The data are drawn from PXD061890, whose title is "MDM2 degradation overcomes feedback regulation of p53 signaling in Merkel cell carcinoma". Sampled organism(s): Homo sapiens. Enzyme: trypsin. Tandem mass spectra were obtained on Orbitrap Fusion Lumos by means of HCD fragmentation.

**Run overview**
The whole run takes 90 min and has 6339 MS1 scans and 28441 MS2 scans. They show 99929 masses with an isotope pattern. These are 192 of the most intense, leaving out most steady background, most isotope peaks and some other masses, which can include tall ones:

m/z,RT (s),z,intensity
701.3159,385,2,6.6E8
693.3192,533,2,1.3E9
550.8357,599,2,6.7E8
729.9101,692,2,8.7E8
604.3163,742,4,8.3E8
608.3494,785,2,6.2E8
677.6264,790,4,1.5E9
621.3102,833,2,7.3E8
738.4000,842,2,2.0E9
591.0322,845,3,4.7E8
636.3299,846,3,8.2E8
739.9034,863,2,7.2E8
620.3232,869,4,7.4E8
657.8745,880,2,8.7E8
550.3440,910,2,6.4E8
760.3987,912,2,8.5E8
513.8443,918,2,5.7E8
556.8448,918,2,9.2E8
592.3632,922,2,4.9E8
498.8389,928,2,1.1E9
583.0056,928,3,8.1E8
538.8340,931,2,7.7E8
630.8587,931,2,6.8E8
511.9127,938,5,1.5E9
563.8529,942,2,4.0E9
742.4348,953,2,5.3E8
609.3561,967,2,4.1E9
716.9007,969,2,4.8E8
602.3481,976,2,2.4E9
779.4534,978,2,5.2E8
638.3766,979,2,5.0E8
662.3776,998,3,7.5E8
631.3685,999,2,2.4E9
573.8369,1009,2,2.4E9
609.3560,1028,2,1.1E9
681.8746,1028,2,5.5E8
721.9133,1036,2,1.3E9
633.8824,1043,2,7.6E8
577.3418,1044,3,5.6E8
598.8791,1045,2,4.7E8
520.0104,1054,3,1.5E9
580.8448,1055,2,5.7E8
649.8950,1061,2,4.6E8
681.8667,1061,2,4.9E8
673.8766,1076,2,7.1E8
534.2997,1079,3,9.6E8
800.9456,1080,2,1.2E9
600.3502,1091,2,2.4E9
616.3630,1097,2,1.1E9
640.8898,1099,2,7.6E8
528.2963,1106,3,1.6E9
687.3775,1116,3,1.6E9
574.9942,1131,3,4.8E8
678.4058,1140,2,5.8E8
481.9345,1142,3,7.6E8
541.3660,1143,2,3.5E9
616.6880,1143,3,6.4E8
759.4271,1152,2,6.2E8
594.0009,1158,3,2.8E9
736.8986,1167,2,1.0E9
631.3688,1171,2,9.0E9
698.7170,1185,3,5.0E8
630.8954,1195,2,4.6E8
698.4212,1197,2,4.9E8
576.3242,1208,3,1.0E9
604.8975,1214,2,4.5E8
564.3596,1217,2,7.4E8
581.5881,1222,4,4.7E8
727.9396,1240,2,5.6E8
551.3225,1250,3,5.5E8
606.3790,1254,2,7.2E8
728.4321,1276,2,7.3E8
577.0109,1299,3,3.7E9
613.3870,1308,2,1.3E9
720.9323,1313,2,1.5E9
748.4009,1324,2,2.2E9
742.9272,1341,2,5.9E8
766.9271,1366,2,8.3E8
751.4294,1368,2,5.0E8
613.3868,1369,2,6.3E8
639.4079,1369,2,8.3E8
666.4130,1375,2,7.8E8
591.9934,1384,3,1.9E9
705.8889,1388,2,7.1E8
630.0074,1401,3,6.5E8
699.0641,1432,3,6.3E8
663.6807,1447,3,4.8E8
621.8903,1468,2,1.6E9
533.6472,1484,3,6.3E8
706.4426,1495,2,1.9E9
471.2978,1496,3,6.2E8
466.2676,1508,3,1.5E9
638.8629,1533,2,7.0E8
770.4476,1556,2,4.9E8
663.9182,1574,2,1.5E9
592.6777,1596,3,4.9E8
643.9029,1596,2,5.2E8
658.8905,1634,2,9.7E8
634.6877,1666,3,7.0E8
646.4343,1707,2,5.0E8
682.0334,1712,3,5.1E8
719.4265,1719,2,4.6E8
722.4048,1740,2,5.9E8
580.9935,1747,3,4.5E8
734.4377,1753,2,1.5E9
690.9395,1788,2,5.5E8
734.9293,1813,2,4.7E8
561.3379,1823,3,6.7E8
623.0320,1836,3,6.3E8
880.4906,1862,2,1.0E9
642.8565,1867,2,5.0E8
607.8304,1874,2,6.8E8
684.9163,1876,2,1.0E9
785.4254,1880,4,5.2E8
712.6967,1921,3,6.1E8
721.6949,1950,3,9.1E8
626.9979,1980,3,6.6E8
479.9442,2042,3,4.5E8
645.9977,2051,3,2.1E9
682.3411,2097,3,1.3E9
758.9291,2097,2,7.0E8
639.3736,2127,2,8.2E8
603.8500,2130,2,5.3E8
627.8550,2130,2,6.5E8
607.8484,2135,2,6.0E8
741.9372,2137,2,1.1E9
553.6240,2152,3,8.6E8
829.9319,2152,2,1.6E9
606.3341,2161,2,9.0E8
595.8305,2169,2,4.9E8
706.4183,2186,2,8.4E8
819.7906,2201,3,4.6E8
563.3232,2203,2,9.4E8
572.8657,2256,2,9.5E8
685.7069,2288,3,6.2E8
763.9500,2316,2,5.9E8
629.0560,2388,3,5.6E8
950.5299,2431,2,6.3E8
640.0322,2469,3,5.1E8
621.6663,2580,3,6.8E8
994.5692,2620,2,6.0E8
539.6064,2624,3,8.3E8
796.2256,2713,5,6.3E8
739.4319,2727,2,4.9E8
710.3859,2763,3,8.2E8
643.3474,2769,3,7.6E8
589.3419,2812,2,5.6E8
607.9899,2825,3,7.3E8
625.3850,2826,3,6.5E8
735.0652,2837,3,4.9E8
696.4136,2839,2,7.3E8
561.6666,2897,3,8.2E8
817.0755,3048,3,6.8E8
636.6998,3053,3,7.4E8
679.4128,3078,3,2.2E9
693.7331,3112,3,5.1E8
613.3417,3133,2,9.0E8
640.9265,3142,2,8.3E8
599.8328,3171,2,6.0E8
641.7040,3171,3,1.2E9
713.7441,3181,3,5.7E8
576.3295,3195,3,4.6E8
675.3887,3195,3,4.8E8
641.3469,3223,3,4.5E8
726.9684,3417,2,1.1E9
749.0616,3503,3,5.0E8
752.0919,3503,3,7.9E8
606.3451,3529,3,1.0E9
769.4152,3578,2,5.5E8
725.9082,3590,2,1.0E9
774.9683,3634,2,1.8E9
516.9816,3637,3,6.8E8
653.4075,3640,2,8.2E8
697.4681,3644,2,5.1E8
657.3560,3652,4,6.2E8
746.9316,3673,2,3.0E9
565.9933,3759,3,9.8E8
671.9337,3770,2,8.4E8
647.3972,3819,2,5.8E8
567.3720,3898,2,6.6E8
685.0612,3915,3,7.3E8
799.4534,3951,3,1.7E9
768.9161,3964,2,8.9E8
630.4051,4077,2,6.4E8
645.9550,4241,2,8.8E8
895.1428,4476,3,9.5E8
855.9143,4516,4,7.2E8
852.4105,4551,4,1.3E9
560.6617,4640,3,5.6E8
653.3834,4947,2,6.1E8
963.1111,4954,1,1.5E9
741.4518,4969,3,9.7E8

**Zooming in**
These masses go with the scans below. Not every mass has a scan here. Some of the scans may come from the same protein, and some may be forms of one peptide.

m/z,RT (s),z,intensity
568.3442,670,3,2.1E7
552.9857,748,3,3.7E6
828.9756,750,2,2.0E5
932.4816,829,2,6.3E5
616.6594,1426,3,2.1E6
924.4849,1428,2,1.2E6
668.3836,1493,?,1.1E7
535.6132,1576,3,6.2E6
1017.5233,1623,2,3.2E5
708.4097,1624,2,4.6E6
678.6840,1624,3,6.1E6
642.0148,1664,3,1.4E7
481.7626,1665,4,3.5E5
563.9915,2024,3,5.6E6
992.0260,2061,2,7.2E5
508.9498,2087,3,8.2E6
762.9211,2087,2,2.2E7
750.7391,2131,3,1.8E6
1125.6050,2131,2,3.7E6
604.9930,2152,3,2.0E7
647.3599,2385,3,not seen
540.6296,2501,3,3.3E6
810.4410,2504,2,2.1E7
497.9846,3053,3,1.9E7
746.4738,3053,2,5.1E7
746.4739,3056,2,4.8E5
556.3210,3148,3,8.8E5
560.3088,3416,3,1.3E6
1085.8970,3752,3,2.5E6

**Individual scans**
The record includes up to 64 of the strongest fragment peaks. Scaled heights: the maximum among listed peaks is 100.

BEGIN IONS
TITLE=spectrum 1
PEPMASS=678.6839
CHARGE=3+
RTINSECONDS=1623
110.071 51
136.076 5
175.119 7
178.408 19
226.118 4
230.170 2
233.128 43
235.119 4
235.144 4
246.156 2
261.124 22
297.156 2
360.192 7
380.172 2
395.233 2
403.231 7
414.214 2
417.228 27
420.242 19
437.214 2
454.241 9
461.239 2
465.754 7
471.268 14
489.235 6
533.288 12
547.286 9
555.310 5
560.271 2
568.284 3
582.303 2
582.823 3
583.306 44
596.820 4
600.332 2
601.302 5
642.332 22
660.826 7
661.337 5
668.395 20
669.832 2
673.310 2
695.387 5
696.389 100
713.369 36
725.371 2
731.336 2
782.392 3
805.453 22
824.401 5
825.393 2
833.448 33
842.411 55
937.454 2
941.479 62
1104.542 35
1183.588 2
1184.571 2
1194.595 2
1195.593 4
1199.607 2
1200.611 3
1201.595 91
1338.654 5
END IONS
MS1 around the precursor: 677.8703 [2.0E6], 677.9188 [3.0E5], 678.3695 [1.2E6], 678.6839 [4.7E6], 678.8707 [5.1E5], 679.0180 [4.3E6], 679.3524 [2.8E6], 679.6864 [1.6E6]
Proposed peptide: (tmtpro)-DYLHPYVEAGNPQAR (99%)
Source protein: Probable helicase with zinc finger domain (HELZ, P42694)
Assignments: 175.119: y1 | 246.156: y2 | 471.268: y4 | 642.332: y6 | 713.369: y7 | 842.411: y8 | 941.479: y9 | 1104.542: y10 | 1201.595: y11 | 601.302: y11^2 | 1338.654: y12 | 669.832: y12^2 | 420.242: b1 | 583.306: b2 | 696.389: b3 | 833.448: b4 | 417.228: b4^2 | 465.754: b5^2 | 547.286: b6^2 | 596.820: b7^2 | 661.337: b8^2 | 725.371: b10^2 | 782.392: b11^2 | 454.241: y4-NH3 | 568.284: y5-NH3 | 824.401: y8-H2O | 825.393: y8-NH3 | 1183.588: y11-H2O | 1184.571: y11-NH3 | 660.826: y12-H2O^2 | 555.310: a2 | 668.395: a3 | 805.453: a4 | 226.118: int(PQ) | 233.128: int(PY-CO) | 235.119: int(HP) | 261.124: int(PY) | 297.156: int(PQA) | 360.192: int(PYV) | 414.214: int(YLH) | 489.235: int(PYVE) | 560.271: int(PYVEA) | 110.071: imm(H) | 136.076: imm(Y)

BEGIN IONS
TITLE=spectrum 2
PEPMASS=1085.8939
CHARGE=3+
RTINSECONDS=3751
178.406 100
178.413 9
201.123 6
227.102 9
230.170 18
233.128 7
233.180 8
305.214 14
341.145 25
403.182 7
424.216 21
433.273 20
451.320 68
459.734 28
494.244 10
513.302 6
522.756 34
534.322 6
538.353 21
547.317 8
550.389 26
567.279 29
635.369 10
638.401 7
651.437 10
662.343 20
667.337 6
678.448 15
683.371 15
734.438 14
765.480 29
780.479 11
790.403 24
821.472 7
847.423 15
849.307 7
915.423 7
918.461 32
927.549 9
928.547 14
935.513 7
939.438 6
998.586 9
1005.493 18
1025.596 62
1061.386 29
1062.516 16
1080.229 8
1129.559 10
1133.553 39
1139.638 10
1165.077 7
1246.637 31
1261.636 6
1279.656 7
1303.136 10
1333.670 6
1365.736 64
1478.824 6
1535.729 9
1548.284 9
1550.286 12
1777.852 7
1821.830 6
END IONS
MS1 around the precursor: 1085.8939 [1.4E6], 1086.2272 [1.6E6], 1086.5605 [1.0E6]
Proposed peptide: (tmtpro)-GANDQGASGALSSDLELPENPYSQVK(tmtpro) (99%)
Source protein: Cingulin (CGN, Q9P2M7)
Assignments: 451.320: y1 | 550.389: y2 | 678.448: y3 | 765.480: y4 | 928.547: y5 | 1025.596: y6 | 513.302: y6^2 | 1139.638: y7 | 1365.736: y9 | 683.371: y9^2 | 1478.824: y10 | 433.273: b2 | 547.317: b3 | 662.343: b4 | 790.403: b5 | 847.423: b6 | 918.461: b7 | 1005.493: b8 | 1062.516: b9 | 1133.553: b10 | 1246.637: b11 | 1333.670: b12 | 1535.729: b14 | 1777.852: b16 | 201.123: int(LS) | 227.102: int(PE) | 341.145: int(PEN) | 403.182: int(LSSD) | 305.214: intact tag

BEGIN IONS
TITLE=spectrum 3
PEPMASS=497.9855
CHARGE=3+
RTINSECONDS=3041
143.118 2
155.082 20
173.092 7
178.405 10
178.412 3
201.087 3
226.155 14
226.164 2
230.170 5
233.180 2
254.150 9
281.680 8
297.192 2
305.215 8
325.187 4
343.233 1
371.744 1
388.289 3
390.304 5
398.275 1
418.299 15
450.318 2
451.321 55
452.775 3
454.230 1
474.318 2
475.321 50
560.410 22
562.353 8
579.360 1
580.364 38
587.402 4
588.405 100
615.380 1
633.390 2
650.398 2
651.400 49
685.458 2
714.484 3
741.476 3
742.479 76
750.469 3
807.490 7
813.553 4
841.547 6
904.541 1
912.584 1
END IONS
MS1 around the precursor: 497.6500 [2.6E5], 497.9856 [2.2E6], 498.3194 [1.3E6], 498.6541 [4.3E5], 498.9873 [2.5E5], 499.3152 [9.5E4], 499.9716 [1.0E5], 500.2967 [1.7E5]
Proposed peptide: (tmtpro)-IGLPGVAEK(tmtpro) (99%)
Source protein: Exosome complex component RRP46 (EXOSC5, Q9NQT4)
Assignments: 451.321: y1 | 226.164: y1^2 | 580.364: y2 | 651.400: y3 | 750.469: y4 | 807.490: y5 | 904.541: y6 | 452.775: y6^2 | 418.299: b1 | 475.321: b2 | 588.405: b3 | 685.458: b4 | 742.479: b5 | 841.547: b6 | 912.584: b7 | 562.353: y2-H2O | 281.680: y2-H2O^2 | 633.390: y3-H2O | 390.304: a1 | 560.410: a3 | 714.484: a5 | 813.553: a6 | 155.082: int(PG) | 173.092: int(AE-CO) | 201.087: int(AE) | 254.150: int(PGV) | 325.187: int(GLPG) | 454.230: int(PGVAE) | 305.215: intact tag

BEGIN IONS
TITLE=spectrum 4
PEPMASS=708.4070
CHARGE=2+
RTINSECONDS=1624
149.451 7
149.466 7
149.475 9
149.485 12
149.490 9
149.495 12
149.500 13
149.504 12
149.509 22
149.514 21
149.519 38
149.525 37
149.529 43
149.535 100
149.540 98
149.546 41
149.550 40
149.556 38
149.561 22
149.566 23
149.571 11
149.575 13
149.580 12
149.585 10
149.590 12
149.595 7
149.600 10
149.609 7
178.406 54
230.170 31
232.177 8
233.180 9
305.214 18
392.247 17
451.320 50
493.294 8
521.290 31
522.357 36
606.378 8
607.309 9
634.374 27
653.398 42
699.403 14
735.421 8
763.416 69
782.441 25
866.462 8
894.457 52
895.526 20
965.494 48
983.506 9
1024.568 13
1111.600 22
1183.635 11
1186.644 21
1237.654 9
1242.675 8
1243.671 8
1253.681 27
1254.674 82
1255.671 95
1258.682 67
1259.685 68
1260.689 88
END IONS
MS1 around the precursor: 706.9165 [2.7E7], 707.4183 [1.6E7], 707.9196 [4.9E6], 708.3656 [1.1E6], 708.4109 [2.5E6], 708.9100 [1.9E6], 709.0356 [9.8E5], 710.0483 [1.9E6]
Proposed peptide: (tmtpro)-SEIEMAK(tmtpro) (80%); (tmtpro)-SELEMAK(tmtpro) (20%)
Source protein: Flotillin-1 (FLOT1, O75955) (or a close relative)
Assignments for the leading candidate: 451.320: y1 | 522.357: y2 | 653.398: y3 | 782.441: y4 | 895.526: y5 | 1024.568: y6 | 392.247: b1 | 521.290: b2 | 634.374: b3 | 763.416: b4 | 894.457: b5 | 965.494: b6 | 493.294: a2 | 606.378: a3 | 735.421: a4 | 866.462: a5 | 699.403: prec-H2O^2 | 305.214: intact tag

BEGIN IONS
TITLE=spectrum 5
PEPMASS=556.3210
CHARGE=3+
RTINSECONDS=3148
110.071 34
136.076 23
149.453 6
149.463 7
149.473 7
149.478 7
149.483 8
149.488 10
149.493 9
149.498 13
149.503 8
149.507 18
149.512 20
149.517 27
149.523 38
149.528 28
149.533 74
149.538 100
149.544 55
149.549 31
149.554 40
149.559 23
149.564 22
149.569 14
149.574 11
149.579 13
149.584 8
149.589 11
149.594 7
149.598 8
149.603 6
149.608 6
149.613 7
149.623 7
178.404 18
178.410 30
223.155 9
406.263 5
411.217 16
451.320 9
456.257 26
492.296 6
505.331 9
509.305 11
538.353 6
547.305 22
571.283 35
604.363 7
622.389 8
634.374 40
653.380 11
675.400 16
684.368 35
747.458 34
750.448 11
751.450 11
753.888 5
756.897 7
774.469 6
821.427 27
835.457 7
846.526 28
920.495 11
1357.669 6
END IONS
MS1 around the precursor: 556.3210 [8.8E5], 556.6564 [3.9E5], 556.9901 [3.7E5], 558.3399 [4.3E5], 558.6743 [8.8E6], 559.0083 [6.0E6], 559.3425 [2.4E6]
Proposed peptide: (tmtpro)-TVLEVFREVDR (30%)
Source protein: EF-hand calcium-binding domain-containing protein 11 (EFCAB11, Q9BUY7), if the peptide is right
Assignments: 821.427: y6 | 411.217: y6^2 | 920.495: y7 | 406.263: b1 | 505.331: b2 | 747.458: b4 | 846.526: b5

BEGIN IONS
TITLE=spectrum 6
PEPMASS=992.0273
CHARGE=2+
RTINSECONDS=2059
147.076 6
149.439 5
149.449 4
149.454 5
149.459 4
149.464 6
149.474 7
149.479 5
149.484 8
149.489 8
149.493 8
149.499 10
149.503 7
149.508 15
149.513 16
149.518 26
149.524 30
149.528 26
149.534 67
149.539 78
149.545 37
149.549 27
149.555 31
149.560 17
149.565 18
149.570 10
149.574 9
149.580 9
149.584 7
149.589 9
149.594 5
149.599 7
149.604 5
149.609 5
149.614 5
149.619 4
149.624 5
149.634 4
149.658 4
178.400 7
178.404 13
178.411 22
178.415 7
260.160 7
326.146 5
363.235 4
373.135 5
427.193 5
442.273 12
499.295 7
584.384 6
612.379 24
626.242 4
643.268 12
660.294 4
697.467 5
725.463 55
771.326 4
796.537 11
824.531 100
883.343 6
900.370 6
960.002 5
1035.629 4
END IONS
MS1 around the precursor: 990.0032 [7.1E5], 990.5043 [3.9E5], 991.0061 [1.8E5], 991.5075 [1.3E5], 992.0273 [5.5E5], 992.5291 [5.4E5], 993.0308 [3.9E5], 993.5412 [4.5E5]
Proposed peptide: (tmtpro)-HGLLVPNNTTDQELQ (99%)
Source protein: Eukaryotic translation initiation factor 6 (EIF6, P56537)
Assignments: 147.076: y1 | 260.160: y2 | 442.273: b1 | 499.295: b2 | 612.379: b3 | 725.463: b4 | 824.531: b5 | 1035.629: b7 | 584.384: a3 | 697.467: a4 | 796.537: a5 | 326.146: int(PNN) | 373.135: int(DQE) | 427.193: int(PNNT) | 643.268: int(PNNTTD)

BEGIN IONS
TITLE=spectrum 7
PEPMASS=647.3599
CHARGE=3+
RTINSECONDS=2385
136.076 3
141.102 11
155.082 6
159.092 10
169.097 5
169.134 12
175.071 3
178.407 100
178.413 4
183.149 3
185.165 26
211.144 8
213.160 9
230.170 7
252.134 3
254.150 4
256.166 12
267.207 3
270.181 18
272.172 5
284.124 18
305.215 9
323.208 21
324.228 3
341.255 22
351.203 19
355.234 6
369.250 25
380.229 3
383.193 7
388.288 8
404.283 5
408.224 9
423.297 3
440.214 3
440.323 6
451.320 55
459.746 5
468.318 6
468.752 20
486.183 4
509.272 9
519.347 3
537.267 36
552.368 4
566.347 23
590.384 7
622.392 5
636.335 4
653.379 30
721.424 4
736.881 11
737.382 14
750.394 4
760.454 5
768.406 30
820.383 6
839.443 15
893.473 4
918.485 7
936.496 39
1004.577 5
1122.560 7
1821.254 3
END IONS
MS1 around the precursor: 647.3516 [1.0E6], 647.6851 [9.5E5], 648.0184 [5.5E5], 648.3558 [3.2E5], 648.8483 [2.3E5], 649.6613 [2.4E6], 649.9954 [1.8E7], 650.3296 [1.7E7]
Proposed peptide: LVGVVPGPVGEPADSDK(tmtpro) (99%)
Source protein: Probable cysteine--tRNA ligase, mitochondrial (CARS2, Q9HA77)
Assignments: 451.320: y1 | 566.347: y2 | 653.379: y3 | 768.406: y4 | 839.443: y5 | 936.496: y6 | 468.752: y6^2 | 1122.560: y8 | 736.881: y12^2 | 213.160: b2 | 270.181: b3 | 369.250: b4 | 468.318: b5 | 622.392: b7 | 1004.577: b11 | 750.394: y4-H2O | 918.485: y6-H2O | 459.746: y6-H2O^2 | 185.165: a2 | 341.255: a4 | 440.323: a5 | 141.102: int(PA-CO) | 155.082: int(PG) | 169.097: int(PA) | 252.134: int(PGP) | 254.150: int(VPG) | 256.166: int(VGV) | 284.124: int(GEP) | 351.203: int(VPGP) | 355.234: int(VGVV) | 383.193: int(PVGE) | 408.224: int(PGPVG) | 486.183: int(PADSD) | 537.267: int(PGPVGE) | 305.215: intact tag | 737.382: y12^2 M+1

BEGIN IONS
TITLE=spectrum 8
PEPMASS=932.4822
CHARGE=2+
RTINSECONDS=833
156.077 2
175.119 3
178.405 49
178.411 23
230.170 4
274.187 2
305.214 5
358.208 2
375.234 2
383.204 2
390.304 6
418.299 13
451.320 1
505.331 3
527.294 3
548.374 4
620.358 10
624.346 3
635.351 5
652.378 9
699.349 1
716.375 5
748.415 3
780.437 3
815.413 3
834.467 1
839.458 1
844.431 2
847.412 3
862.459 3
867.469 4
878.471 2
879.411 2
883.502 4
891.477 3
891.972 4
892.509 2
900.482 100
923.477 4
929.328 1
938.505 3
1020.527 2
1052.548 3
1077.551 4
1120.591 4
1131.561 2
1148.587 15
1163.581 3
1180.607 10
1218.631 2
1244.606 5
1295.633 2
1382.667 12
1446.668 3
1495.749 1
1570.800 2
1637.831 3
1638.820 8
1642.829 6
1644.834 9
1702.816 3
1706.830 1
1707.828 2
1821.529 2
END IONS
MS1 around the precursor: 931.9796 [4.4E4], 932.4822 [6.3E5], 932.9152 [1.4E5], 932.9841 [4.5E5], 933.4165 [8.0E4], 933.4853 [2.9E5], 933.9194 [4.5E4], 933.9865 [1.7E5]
Proposed peptide: (tmtpro)-ISDQNASGAPPM(ox)TVR (99%)
Source protein: TBC1 domain family member 22B (TBC1D22B, Q9NU19)
Assignments: 175.119: y1 | 274.187: y2 | 375.234: y3 | 716.375: y6 | 844.431: y8 | 1244.606: y12 | 1446.668: y14 | 418.299: b1 | 505.331: b2 | 620.358: b3 | 748.415: b4 | 862.459: b5 | 1020.527: b7 | 1077.551: b8 | 1148.587: b9 | 358.208: y3-NH3 | 652.378: y6-CH4SO | 699.349: y6-NH3 | 780.437: y8-CH4SO | 867.469: y9-CH4SO | 938.505: y10-CH4SO | 1052.548: y11-CH4SO | 1180.607: y12-CH4SO | 1295.633: y13-CH4SO | 1382.667: y14-CH4SO | 1131.561: b9-NH3 | 390.304: a1 | 834.467: a5 | 1120.591: a9 | 900.482: prec-CH4SO^2 | 923.477: prec-H2O^2 | 305.214: intact tag

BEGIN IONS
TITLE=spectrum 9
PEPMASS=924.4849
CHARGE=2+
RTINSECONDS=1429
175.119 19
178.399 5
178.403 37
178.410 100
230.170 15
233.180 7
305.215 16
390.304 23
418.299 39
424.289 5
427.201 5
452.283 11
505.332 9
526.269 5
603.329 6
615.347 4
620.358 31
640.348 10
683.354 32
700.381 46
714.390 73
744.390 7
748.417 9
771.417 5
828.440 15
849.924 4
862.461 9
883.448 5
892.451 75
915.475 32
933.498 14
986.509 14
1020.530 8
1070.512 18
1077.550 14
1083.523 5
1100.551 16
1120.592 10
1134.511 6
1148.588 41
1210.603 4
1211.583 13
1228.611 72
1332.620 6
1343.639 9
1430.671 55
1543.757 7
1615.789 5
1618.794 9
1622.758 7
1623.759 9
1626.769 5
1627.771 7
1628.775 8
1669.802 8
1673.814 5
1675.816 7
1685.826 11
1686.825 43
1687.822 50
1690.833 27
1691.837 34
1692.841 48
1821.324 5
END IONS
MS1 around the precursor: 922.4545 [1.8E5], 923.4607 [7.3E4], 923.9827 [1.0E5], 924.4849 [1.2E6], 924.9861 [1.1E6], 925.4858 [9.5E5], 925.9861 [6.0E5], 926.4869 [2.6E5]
Relative to scan 8, this peptide measures about 15.99 Da lighter. Shared peaks include scan 8's b2, b3, b4, b5, b7, b8, b9 and y1. Shifted by that mass: scan 8's y6 to 700.381, y8 to 828.440, y12 to 1228.611, y14 to 1430.671.
Proposed peptide: (tmtpro)-ISDQNASGAPPMTVR (99%)
Source protein: TBC1 domain family member 22B (TBC1D22B, Q9NU19)
Assignments: 175.119: y1 | 603.329: y5 | 700.381: y6 | 771.417: y7 | 828.440: y8 | 915.475: y9 | 986.509: y10 | 1100.551: y11 | 1228.611: y12 | 1343.639: y13 | 1430.671: y14 | 418.299: b1 | 505.332: b2 | 620.358: b3 | 748.417: b4 | 862.461: b5 | 933.498: b6 | 1020.530: b7 | 1077.550: b8 | 1148.588: b9 | 683.354: y6-NH3 | 1083.523: y11-NH3 | 1210.603: y12-H2O | 1211.583: y12-NH3 | 390.304: a1 | 1120.592: a9 | 427.201: int(PPMT) | 526.269: int(PPMTV) | 305.215: intact tag

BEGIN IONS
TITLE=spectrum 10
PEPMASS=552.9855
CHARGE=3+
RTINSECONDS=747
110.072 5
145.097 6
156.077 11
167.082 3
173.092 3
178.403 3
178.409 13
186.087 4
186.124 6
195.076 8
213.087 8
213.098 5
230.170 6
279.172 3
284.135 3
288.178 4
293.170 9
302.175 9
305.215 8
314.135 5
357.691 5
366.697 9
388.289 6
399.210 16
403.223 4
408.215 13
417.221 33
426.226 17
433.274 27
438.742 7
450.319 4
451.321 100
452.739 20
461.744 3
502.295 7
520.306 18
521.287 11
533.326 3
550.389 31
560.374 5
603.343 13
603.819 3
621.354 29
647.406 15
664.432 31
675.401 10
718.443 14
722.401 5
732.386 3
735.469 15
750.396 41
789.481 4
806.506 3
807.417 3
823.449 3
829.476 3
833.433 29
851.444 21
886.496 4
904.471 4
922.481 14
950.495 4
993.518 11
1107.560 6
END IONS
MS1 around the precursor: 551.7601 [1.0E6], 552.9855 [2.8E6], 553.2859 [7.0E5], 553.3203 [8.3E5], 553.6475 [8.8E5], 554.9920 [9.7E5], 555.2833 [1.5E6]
Proposed peptide: (tmtpro)-QSTETAANVK(tmtpro) (99%)
Source protein: Transcription initiation factor TFIID subunit 4 (TAF4, O00268)
Assignments: 451.321: y1 | 550.389: y2 | 664.432: y3 | 735.469: y4 | 806.506: y5 | 433.274: b1 | 520.306: b2 | 621.354: b3 | 750.396: b4 | 851.444: b5 | 922.481: b6 | 993.518: b7 | 1107.560: b8 | 647.406: y3-NH3 | 718.443: y4-NH3 | 789.481: y5-NH3 | 502.295: b2-H2O | 603.343: b3-H2O | 732.386: b4-H2O | 833.433: b5-H2O | 904.471: b6-H2O | 722.401: a4 | 823.449: a5 | 145.097: int(TA-CO) | 173.092: int(TA) | 186.087: int(AN) | 305.215: intact tag

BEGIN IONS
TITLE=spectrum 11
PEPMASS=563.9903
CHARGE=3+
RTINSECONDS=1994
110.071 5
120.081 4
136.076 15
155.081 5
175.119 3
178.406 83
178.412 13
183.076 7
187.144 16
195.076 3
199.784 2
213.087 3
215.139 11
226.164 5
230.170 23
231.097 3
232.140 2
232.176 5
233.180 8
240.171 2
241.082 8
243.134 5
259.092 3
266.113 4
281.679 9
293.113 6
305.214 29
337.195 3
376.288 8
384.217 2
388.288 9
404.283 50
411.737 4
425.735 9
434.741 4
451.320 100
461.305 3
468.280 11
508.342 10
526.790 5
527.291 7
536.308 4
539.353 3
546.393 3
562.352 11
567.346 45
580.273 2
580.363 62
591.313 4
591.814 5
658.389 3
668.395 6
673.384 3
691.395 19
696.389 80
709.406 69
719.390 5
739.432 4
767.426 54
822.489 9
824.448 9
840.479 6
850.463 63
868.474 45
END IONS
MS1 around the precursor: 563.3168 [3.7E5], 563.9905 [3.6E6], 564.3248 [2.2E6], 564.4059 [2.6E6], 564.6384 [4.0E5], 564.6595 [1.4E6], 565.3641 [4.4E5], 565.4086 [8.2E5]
Proposed peptide: (tmtpro)-VYEATIEEK(tmtpro) (99%)
Source protein: Probable helicase with zinc finger domain (HELZ, P42694)
Assignments: 451.320: y1 | 226.164: y1^2 | 580.363: y2 | 709.406: y3 | 822.489: y4 | 404.283: b1 | 567.346: b2 | 696.389: b3 | 767.426: b4 | 868.474: b5 | 562.352: y2-H2O | 281.679: y2-H2O^2 | 691.395: y3-H2O | 850.463: b5-H2O | 376.288: a1 | 539.353: a2 | 668.395: a3 | 739.432: a4 | 840.479: a5 | 187.144: int(TI-CO) | 215.139: int(TI) | 231.097: int(EE-CO) | 241.082: int(EE-H2O) | 243.134: int(IE) | 259.092: int(EE) | 293.113: int(YE) | 136.076: imm(Y) | 305.214: intact tag

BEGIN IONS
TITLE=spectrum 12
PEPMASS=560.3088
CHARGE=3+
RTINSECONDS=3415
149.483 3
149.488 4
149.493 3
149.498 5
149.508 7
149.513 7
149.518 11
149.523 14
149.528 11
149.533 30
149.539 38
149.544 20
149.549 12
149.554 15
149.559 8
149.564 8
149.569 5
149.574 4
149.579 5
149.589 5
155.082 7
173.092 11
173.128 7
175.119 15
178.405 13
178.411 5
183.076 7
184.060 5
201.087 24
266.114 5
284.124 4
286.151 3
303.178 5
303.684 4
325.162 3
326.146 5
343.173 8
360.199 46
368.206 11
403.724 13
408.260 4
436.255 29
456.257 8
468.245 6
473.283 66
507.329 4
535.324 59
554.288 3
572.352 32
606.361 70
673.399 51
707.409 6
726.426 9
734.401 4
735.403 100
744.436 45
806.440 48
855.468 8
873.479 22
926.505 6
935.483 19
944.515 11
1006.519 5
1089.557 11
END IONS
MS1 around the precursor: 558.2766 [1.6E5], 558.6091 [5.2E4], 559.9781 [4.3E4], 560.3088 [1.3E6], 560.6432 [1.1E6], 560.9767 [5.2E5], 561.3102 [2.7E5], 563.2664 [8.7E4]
Proposed peptide: (tmtpro)-MVAEAEATVLGQR (99%)
Source protein: Cingulin (CGN, Q9P2M7)
Assignments: 175.119: y1 | 303.178: y2 | 360.199: y3 | 473.283: y4 | 572.352: y5 | 673.399: y6 | 744.436: y7 | 873.479: y8 | 944.515: y9 | 436.255: b1 | 535.324: b2 | 606.361: b3 | 735.403: b4 | 806.440: b5 | 935.483: b6 | 1006.519: b7 | 286.151: y2-NH3 | 343.173: y3-NH3 | 456.257: y4-NH3 | 726.426: y7-H2O | 855.468: y8-H2O | 926.505: y9-H2O | 1089.557: b8-H2O | 408.260: a1 | 507.329: a2 | 707.409: a4 | 155.082: int(AT-H2O) | 173.092: int(AT) | 183.076: int(AE-H2O) | 201.087: int(AE)

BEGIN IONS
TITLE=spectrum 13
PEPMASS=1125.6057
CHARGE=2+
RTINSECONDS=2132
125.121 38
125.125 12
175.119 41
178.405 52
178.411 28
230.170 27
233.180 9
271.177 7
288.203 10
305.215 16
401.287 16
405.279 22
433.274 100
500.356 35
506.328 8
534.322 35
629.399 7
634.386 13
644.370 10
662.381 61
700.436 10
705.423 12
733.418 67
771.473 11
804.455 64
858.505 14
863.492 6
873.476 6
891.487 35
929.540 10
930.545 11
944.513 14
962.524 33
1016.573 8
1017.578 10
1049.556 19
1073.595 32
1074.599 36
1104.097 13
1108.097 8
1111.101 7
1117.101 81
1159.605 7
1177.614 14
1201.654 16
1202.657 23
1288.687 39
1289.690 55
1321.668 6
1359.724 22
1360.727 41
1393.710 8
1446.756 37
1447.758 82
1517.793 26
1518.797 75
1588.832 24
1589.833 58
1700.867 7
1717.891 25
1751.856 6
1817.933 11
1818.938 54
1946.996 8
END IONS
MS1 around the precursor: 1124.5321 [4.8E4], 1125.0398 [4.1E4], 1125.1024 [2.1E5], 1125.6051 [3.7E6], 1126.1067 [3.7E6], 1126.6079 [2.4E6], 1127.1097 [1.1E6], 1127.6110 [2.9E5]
Proposed peptide: (tmtpro)-QTQAASASQGSASAAEVLLR (99%)
Source protein: BOS complex subunit NCLN (NCLN, Q969V3)
Assignments: 175.119: y1 | 288.203: y2 | 401.287: y3 | 500.356: y4 | 629.399: y5 | 700.436: y6 | 771.473: y7 | 858.505: y8 | 929.540: y9 | 1016.573: y10 | 1073.595: y11 | 1201.654: y12 | 1288.687: y13 | 1359.724: y14 | 1446.756: y15 | 1517.793: y16 | 1588.832: y17 | 1817.933: y19 | 433.274: b1 | 534.322: b2 | 662.381: b3 | 733.418: b4 | 804.455: b5 | 891.487: b6 | 962.524: b7 | 1049.556: b8 | 1177.614: b9 | 1321.668: b11 | 271.177: y2-NH3 | 644.370: b3-H2O | 873.476: b6-H2O | 944.513: b7-H2O | 1159.605: b9-H2O | 405.279: a1 | 506.328: a2 | 634.386: a3 | 705.423: a4 | 863.492: a6 | 1117.101: prec-NH3^2 | 305.215: intact tag | 930.545: y9 M+1 | 1074.599: y11 M+1 | 1202.657: y12 M+1 | 1289.690: y13 M+1

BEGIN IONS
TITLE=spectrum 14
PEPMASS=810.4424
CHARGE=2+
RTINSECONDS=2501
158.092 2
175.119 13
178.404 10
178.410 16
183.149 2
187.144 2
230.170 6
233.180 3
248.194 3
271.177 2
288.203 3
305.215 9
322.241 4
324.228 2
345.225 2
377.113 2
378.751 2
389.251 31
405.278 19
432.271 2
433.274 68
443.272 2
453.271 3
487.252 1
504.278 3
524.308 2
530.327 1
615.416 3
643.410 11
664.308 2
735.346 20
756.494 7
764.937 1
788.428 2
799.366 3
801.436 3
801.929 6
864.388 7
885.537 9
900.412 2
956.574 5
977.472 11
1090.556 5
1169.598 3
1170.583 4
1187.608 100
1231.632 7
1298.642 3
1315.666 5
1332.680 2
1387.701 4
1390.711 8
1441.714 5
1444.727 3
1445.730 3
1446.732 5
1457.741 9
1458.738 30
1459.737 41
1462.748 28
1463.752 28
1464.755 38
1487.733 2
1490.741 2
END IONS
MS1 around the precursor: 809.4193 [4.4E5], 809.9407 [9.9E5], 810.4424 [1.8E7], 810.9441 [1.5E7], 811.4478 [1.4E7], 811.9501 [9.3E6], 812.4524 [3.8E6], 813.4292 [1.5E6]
Proposed peptide: (tmtpro)-QPLLEAC(cam)DTLR (99%)
Source protein: Probable cysteine--tRNA ligase, mitochondrial (CARS2, Q9HA77)
Assignments: 175.119: y1 | 288.203: y2 | 389.251: y3 | 504.278: y4 | 664.308: y5 | 735.346: y6 | 864.388: y7 | 977.472: y8 | 1090.556: y9 | 1187.608: y10 | 433.274: b1 | 530.327: b2 | 643.410: b3 | 756.494: b4 | 885.537: b5 | 956.574: b6 | 1231.632: b8 | 1332.680: b9 | 158.092: y1-NH3 | 271.177: y2-NH3 | 487.252: y4-NH3 | 1169.598: y10-H2O | 1170.583: y10-NH3 | 405.278: a1 | 615.416: a3 | 801.436: prec-H2O^2 | 801.929: prec-NH3^2 | 324.228: int(PLL) | 377.113: int(C(cam)DT) | 453.271: int(PLLE) | 524.308: int(PLLEA) | 305.215: intact tag

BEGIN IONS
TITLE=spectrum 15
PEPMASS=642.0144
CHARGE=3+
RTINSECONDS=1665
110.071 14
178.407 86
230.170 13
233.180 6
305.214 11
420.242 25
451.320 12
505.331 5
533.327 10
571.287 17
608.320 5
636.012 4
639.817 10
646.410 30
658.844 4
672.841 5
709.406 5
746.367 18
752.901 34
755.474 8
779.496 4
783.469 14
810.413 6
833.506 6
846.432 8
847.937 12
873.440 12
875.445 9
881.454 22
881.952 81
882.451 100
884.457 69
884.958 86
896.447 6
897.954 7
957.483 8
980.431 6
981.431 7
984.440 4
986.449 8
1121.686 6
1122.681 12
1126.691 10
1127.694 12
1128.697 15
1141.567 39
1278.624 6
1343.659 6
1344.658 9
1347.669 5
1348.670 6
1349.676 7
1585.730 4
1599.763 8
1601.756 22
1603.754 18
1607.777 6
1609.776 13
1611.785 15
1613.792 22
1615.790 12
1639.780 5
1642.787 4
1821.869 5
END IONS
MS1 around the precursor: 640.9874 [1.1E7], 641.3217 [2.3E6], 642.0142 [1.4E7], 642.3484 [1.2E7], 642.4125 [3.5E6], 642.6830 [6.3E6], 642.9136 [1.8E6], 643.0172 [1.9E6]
Proposed peptide: (tmtpro)-DLLHPSPEEEK(tmtpro) with a sodium ion in place of a proton (+21.982 Da); the site is not settled (90%)
Source protein: Small ribosomal subunit protein eS27 (RPS27, P42677)
Assignments: 451.320: y1 | 709.406: y3 | 957.483: y5 | 1141.567: y7 | 571.287: y7^2 | 1278.624: y8 | 639.817: y8^2 | 752.901: y10^2 | 420.242: b1 | 533.327: b2 | 646.410: b3 | 783.469: b4 | 608.320: b8^2 | 672.841: b9^2 | 505.331: a2 | 755.474: a4 | 636.012: prec-H2O^3 | 110.071: imm(H) | 305.214: intact tag

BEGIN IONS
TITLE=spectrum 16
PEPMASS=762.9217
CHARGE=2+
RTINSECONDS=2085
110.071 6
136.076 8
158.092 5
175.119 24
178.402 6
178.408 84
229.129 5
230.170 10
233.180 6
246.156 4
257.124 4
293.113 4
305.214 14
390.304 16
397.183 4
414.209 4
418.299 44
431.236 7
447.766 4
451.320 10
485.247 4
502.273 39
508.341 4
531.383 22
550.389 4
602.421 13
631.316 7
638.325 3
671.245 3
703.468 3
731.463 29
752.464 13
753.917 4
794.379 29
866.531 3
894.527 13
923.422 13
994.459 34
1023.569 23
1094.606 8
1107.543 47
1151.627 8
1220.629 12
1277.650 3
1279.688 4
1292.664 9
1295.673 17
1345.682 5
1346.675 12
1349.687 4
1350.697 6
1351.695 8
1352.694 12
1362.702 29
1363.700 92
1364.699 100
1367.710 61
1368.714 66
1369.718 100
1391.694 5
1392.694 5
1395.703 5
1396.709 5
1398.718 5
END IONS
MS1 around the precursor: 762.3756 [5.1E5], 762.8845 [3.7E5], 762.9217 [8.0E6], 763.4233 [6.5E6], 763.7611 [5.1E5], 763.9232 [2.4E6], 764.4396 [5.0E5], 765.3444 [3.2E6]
Proposed peptide: (tmtpro)-LLAEYEAGQAR (99%)
Source protein: C2 calcium-dependent domain-containing protein 4C (C2CD4C, Q8TF44)
Assignments: 175.119: y1 | 246.156: y2 | 431.236: y4 | 502.273: y5 | 631.316: y6 | 794.379: y7 | 923.422: y8 | 994.459: y9 | 1107.543: y10 | 418.299: b1 | 531.383: b2 | 602.421: b3 | 731.463: b4 | 894.527: b5 | 1023.569: b6 | 1094.606: b7 | 1151.627: b8 | 1279.688: b9 | 158.092: y1-NH3 | 229.129: y2-NH3 | 414.209: y4-NH3 | 485.247: y5-NH3 | 390.304: a1 | 703.468: a4 | 866.531: a5 | 753.917: prec-H2O^2 | 257.124: int(AGQ) | 136.076: imm(Y) | 305.214: intact tag

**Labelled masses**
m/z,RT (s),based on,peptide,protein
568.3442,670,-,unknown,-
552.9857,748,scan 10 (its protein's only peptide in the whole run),(tmtpro)-QSTETAANVK(tmtpro),TAF4 (rests on one peptide)
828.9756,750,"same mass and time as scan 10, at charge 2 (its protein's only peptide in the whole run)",(tmtpro)-QSTETAANVK(tmtpro),TAF4 (rests on one peptide)
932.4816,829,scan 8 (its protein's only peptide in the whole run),(tmtpro)-ISDQNASGAPPM(ox)TVR,TBC1D22B (rests on one peptide)
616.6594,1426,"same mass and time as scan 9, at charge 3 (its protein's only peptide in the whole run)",(tmtpro)-ISDQNASGAPPMTVR,TBC1D22B (rests on one peptide)
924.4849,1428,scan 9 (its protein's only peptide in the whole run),(tmtpro)-ISDQNASGAPPMTVR,TBC1D22B (rests on one peptide)
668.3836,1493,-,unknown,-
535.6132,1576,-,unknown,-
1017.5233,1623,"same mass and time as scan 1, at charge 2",(tmtpro)-DYLHPYVEAGNPQAR,HELZ
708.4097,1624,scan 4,(tmtpro)-SEIEMAK(tmtpro) (I or L uncertain),FLOT1 (or a close relative)
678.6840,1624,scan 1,(tmtpro)-DYLHPYVEAGNPQAR,HELZ
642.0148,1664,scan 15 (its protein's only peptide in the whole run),(tmtpro)-DLLHPSPEEEK(tmtpro) with a sodium ion in place of a proton (+21.982 Da); the site is not settled,RPS27 (rests on one peptide)
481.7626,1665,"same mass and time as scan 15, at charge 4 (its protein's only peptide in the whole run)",(tmtpro)-DLLHPSPEEEK(tmtpro) + a sodium ion in place of a proton (+21.982 Da) (site open),RPS27 (rests on one peptide)
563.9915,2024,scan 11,(tmtpro)-VYEATIEEK(tmtpro),HELZ
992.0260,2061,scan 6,(tmtpro)-HGLLVPNNTTDQELQ,EIF6
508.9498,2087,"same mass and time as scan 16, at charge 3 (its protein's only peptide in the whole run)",(tmtpro)-LLAEYEAGQAR,C2CD4C (rests on one peptide)
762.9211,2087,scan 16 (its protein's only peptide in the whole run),(tmtpro)-LLAEYEAGQAR,C2CD4C (rests on one peptide)
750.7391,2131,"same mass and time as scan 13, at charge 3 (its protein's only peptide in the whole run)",(tmtpro)-QTQAASASQGSASAAEVLLR,NCLN (rests on one peptide)
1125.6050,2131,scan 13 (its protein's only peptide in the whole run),(tmtpro)-QTQAASASQGSASAAEVLLR,NCLN (rests on one peptide)
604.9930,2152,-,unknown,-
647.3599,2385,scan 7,LVGVVPGPVGEPADSDK(tmtpro),CARS2
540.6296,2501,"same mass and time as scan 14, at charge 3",(tmtpro)-QPLLEAC(cam)DTLR,CARS2
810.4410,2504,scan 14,(tmtpro)-QPLLEAC(cam)DTLR,CARS2
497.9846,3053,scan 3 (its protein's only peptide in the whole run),(tmtpro)-IGLPGVAEK(tmtpro),EXOSC5 (rests on one peptide)
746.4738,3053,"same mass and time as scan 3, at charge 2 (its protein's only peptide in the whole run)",(tmtpro)-IGLPGVAEK(tmtpro),EXOSC5 (rests on one peptide)
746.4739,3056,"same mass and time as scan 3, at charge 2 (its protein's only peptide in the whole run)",(tmtpro)-IGLPGVAEK(tmtpro),EXOSC5 (rests on one peptide)
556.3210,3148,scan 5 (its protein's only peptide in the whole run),(tmtpro)-TVLEVFREVDR (only a guess),"EFCAB11, if the peptide is right (rests on one peptide)"
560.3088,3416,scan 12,(tmtpro)-MVAEAEATVLGQR,CGN
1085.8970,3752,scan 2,(tmtpro)-GANDQGASGALSSDLELPENPYSQVK(tmtpro),CGN

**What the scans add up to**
- Scans 1 and 11: 2 peptides of Probable helicase with zinc finger domain (HELZ, P42694). These scans cover residues 554-562 and 709-723 of its 1942 residues.
- Scans 2 and 12: 2 peptides of Cingulin (CGN, Q9P2M7). These scans cover residues 84-109 and 705-717 of its 1203 residues.
- Scans 7 and 14: 2 peptides of Probable cysteine--tRNA ligase, mitochondrial (CARS2, Q9HA77). These scans cover residues 207-223 and 520-530 of its 564 residues.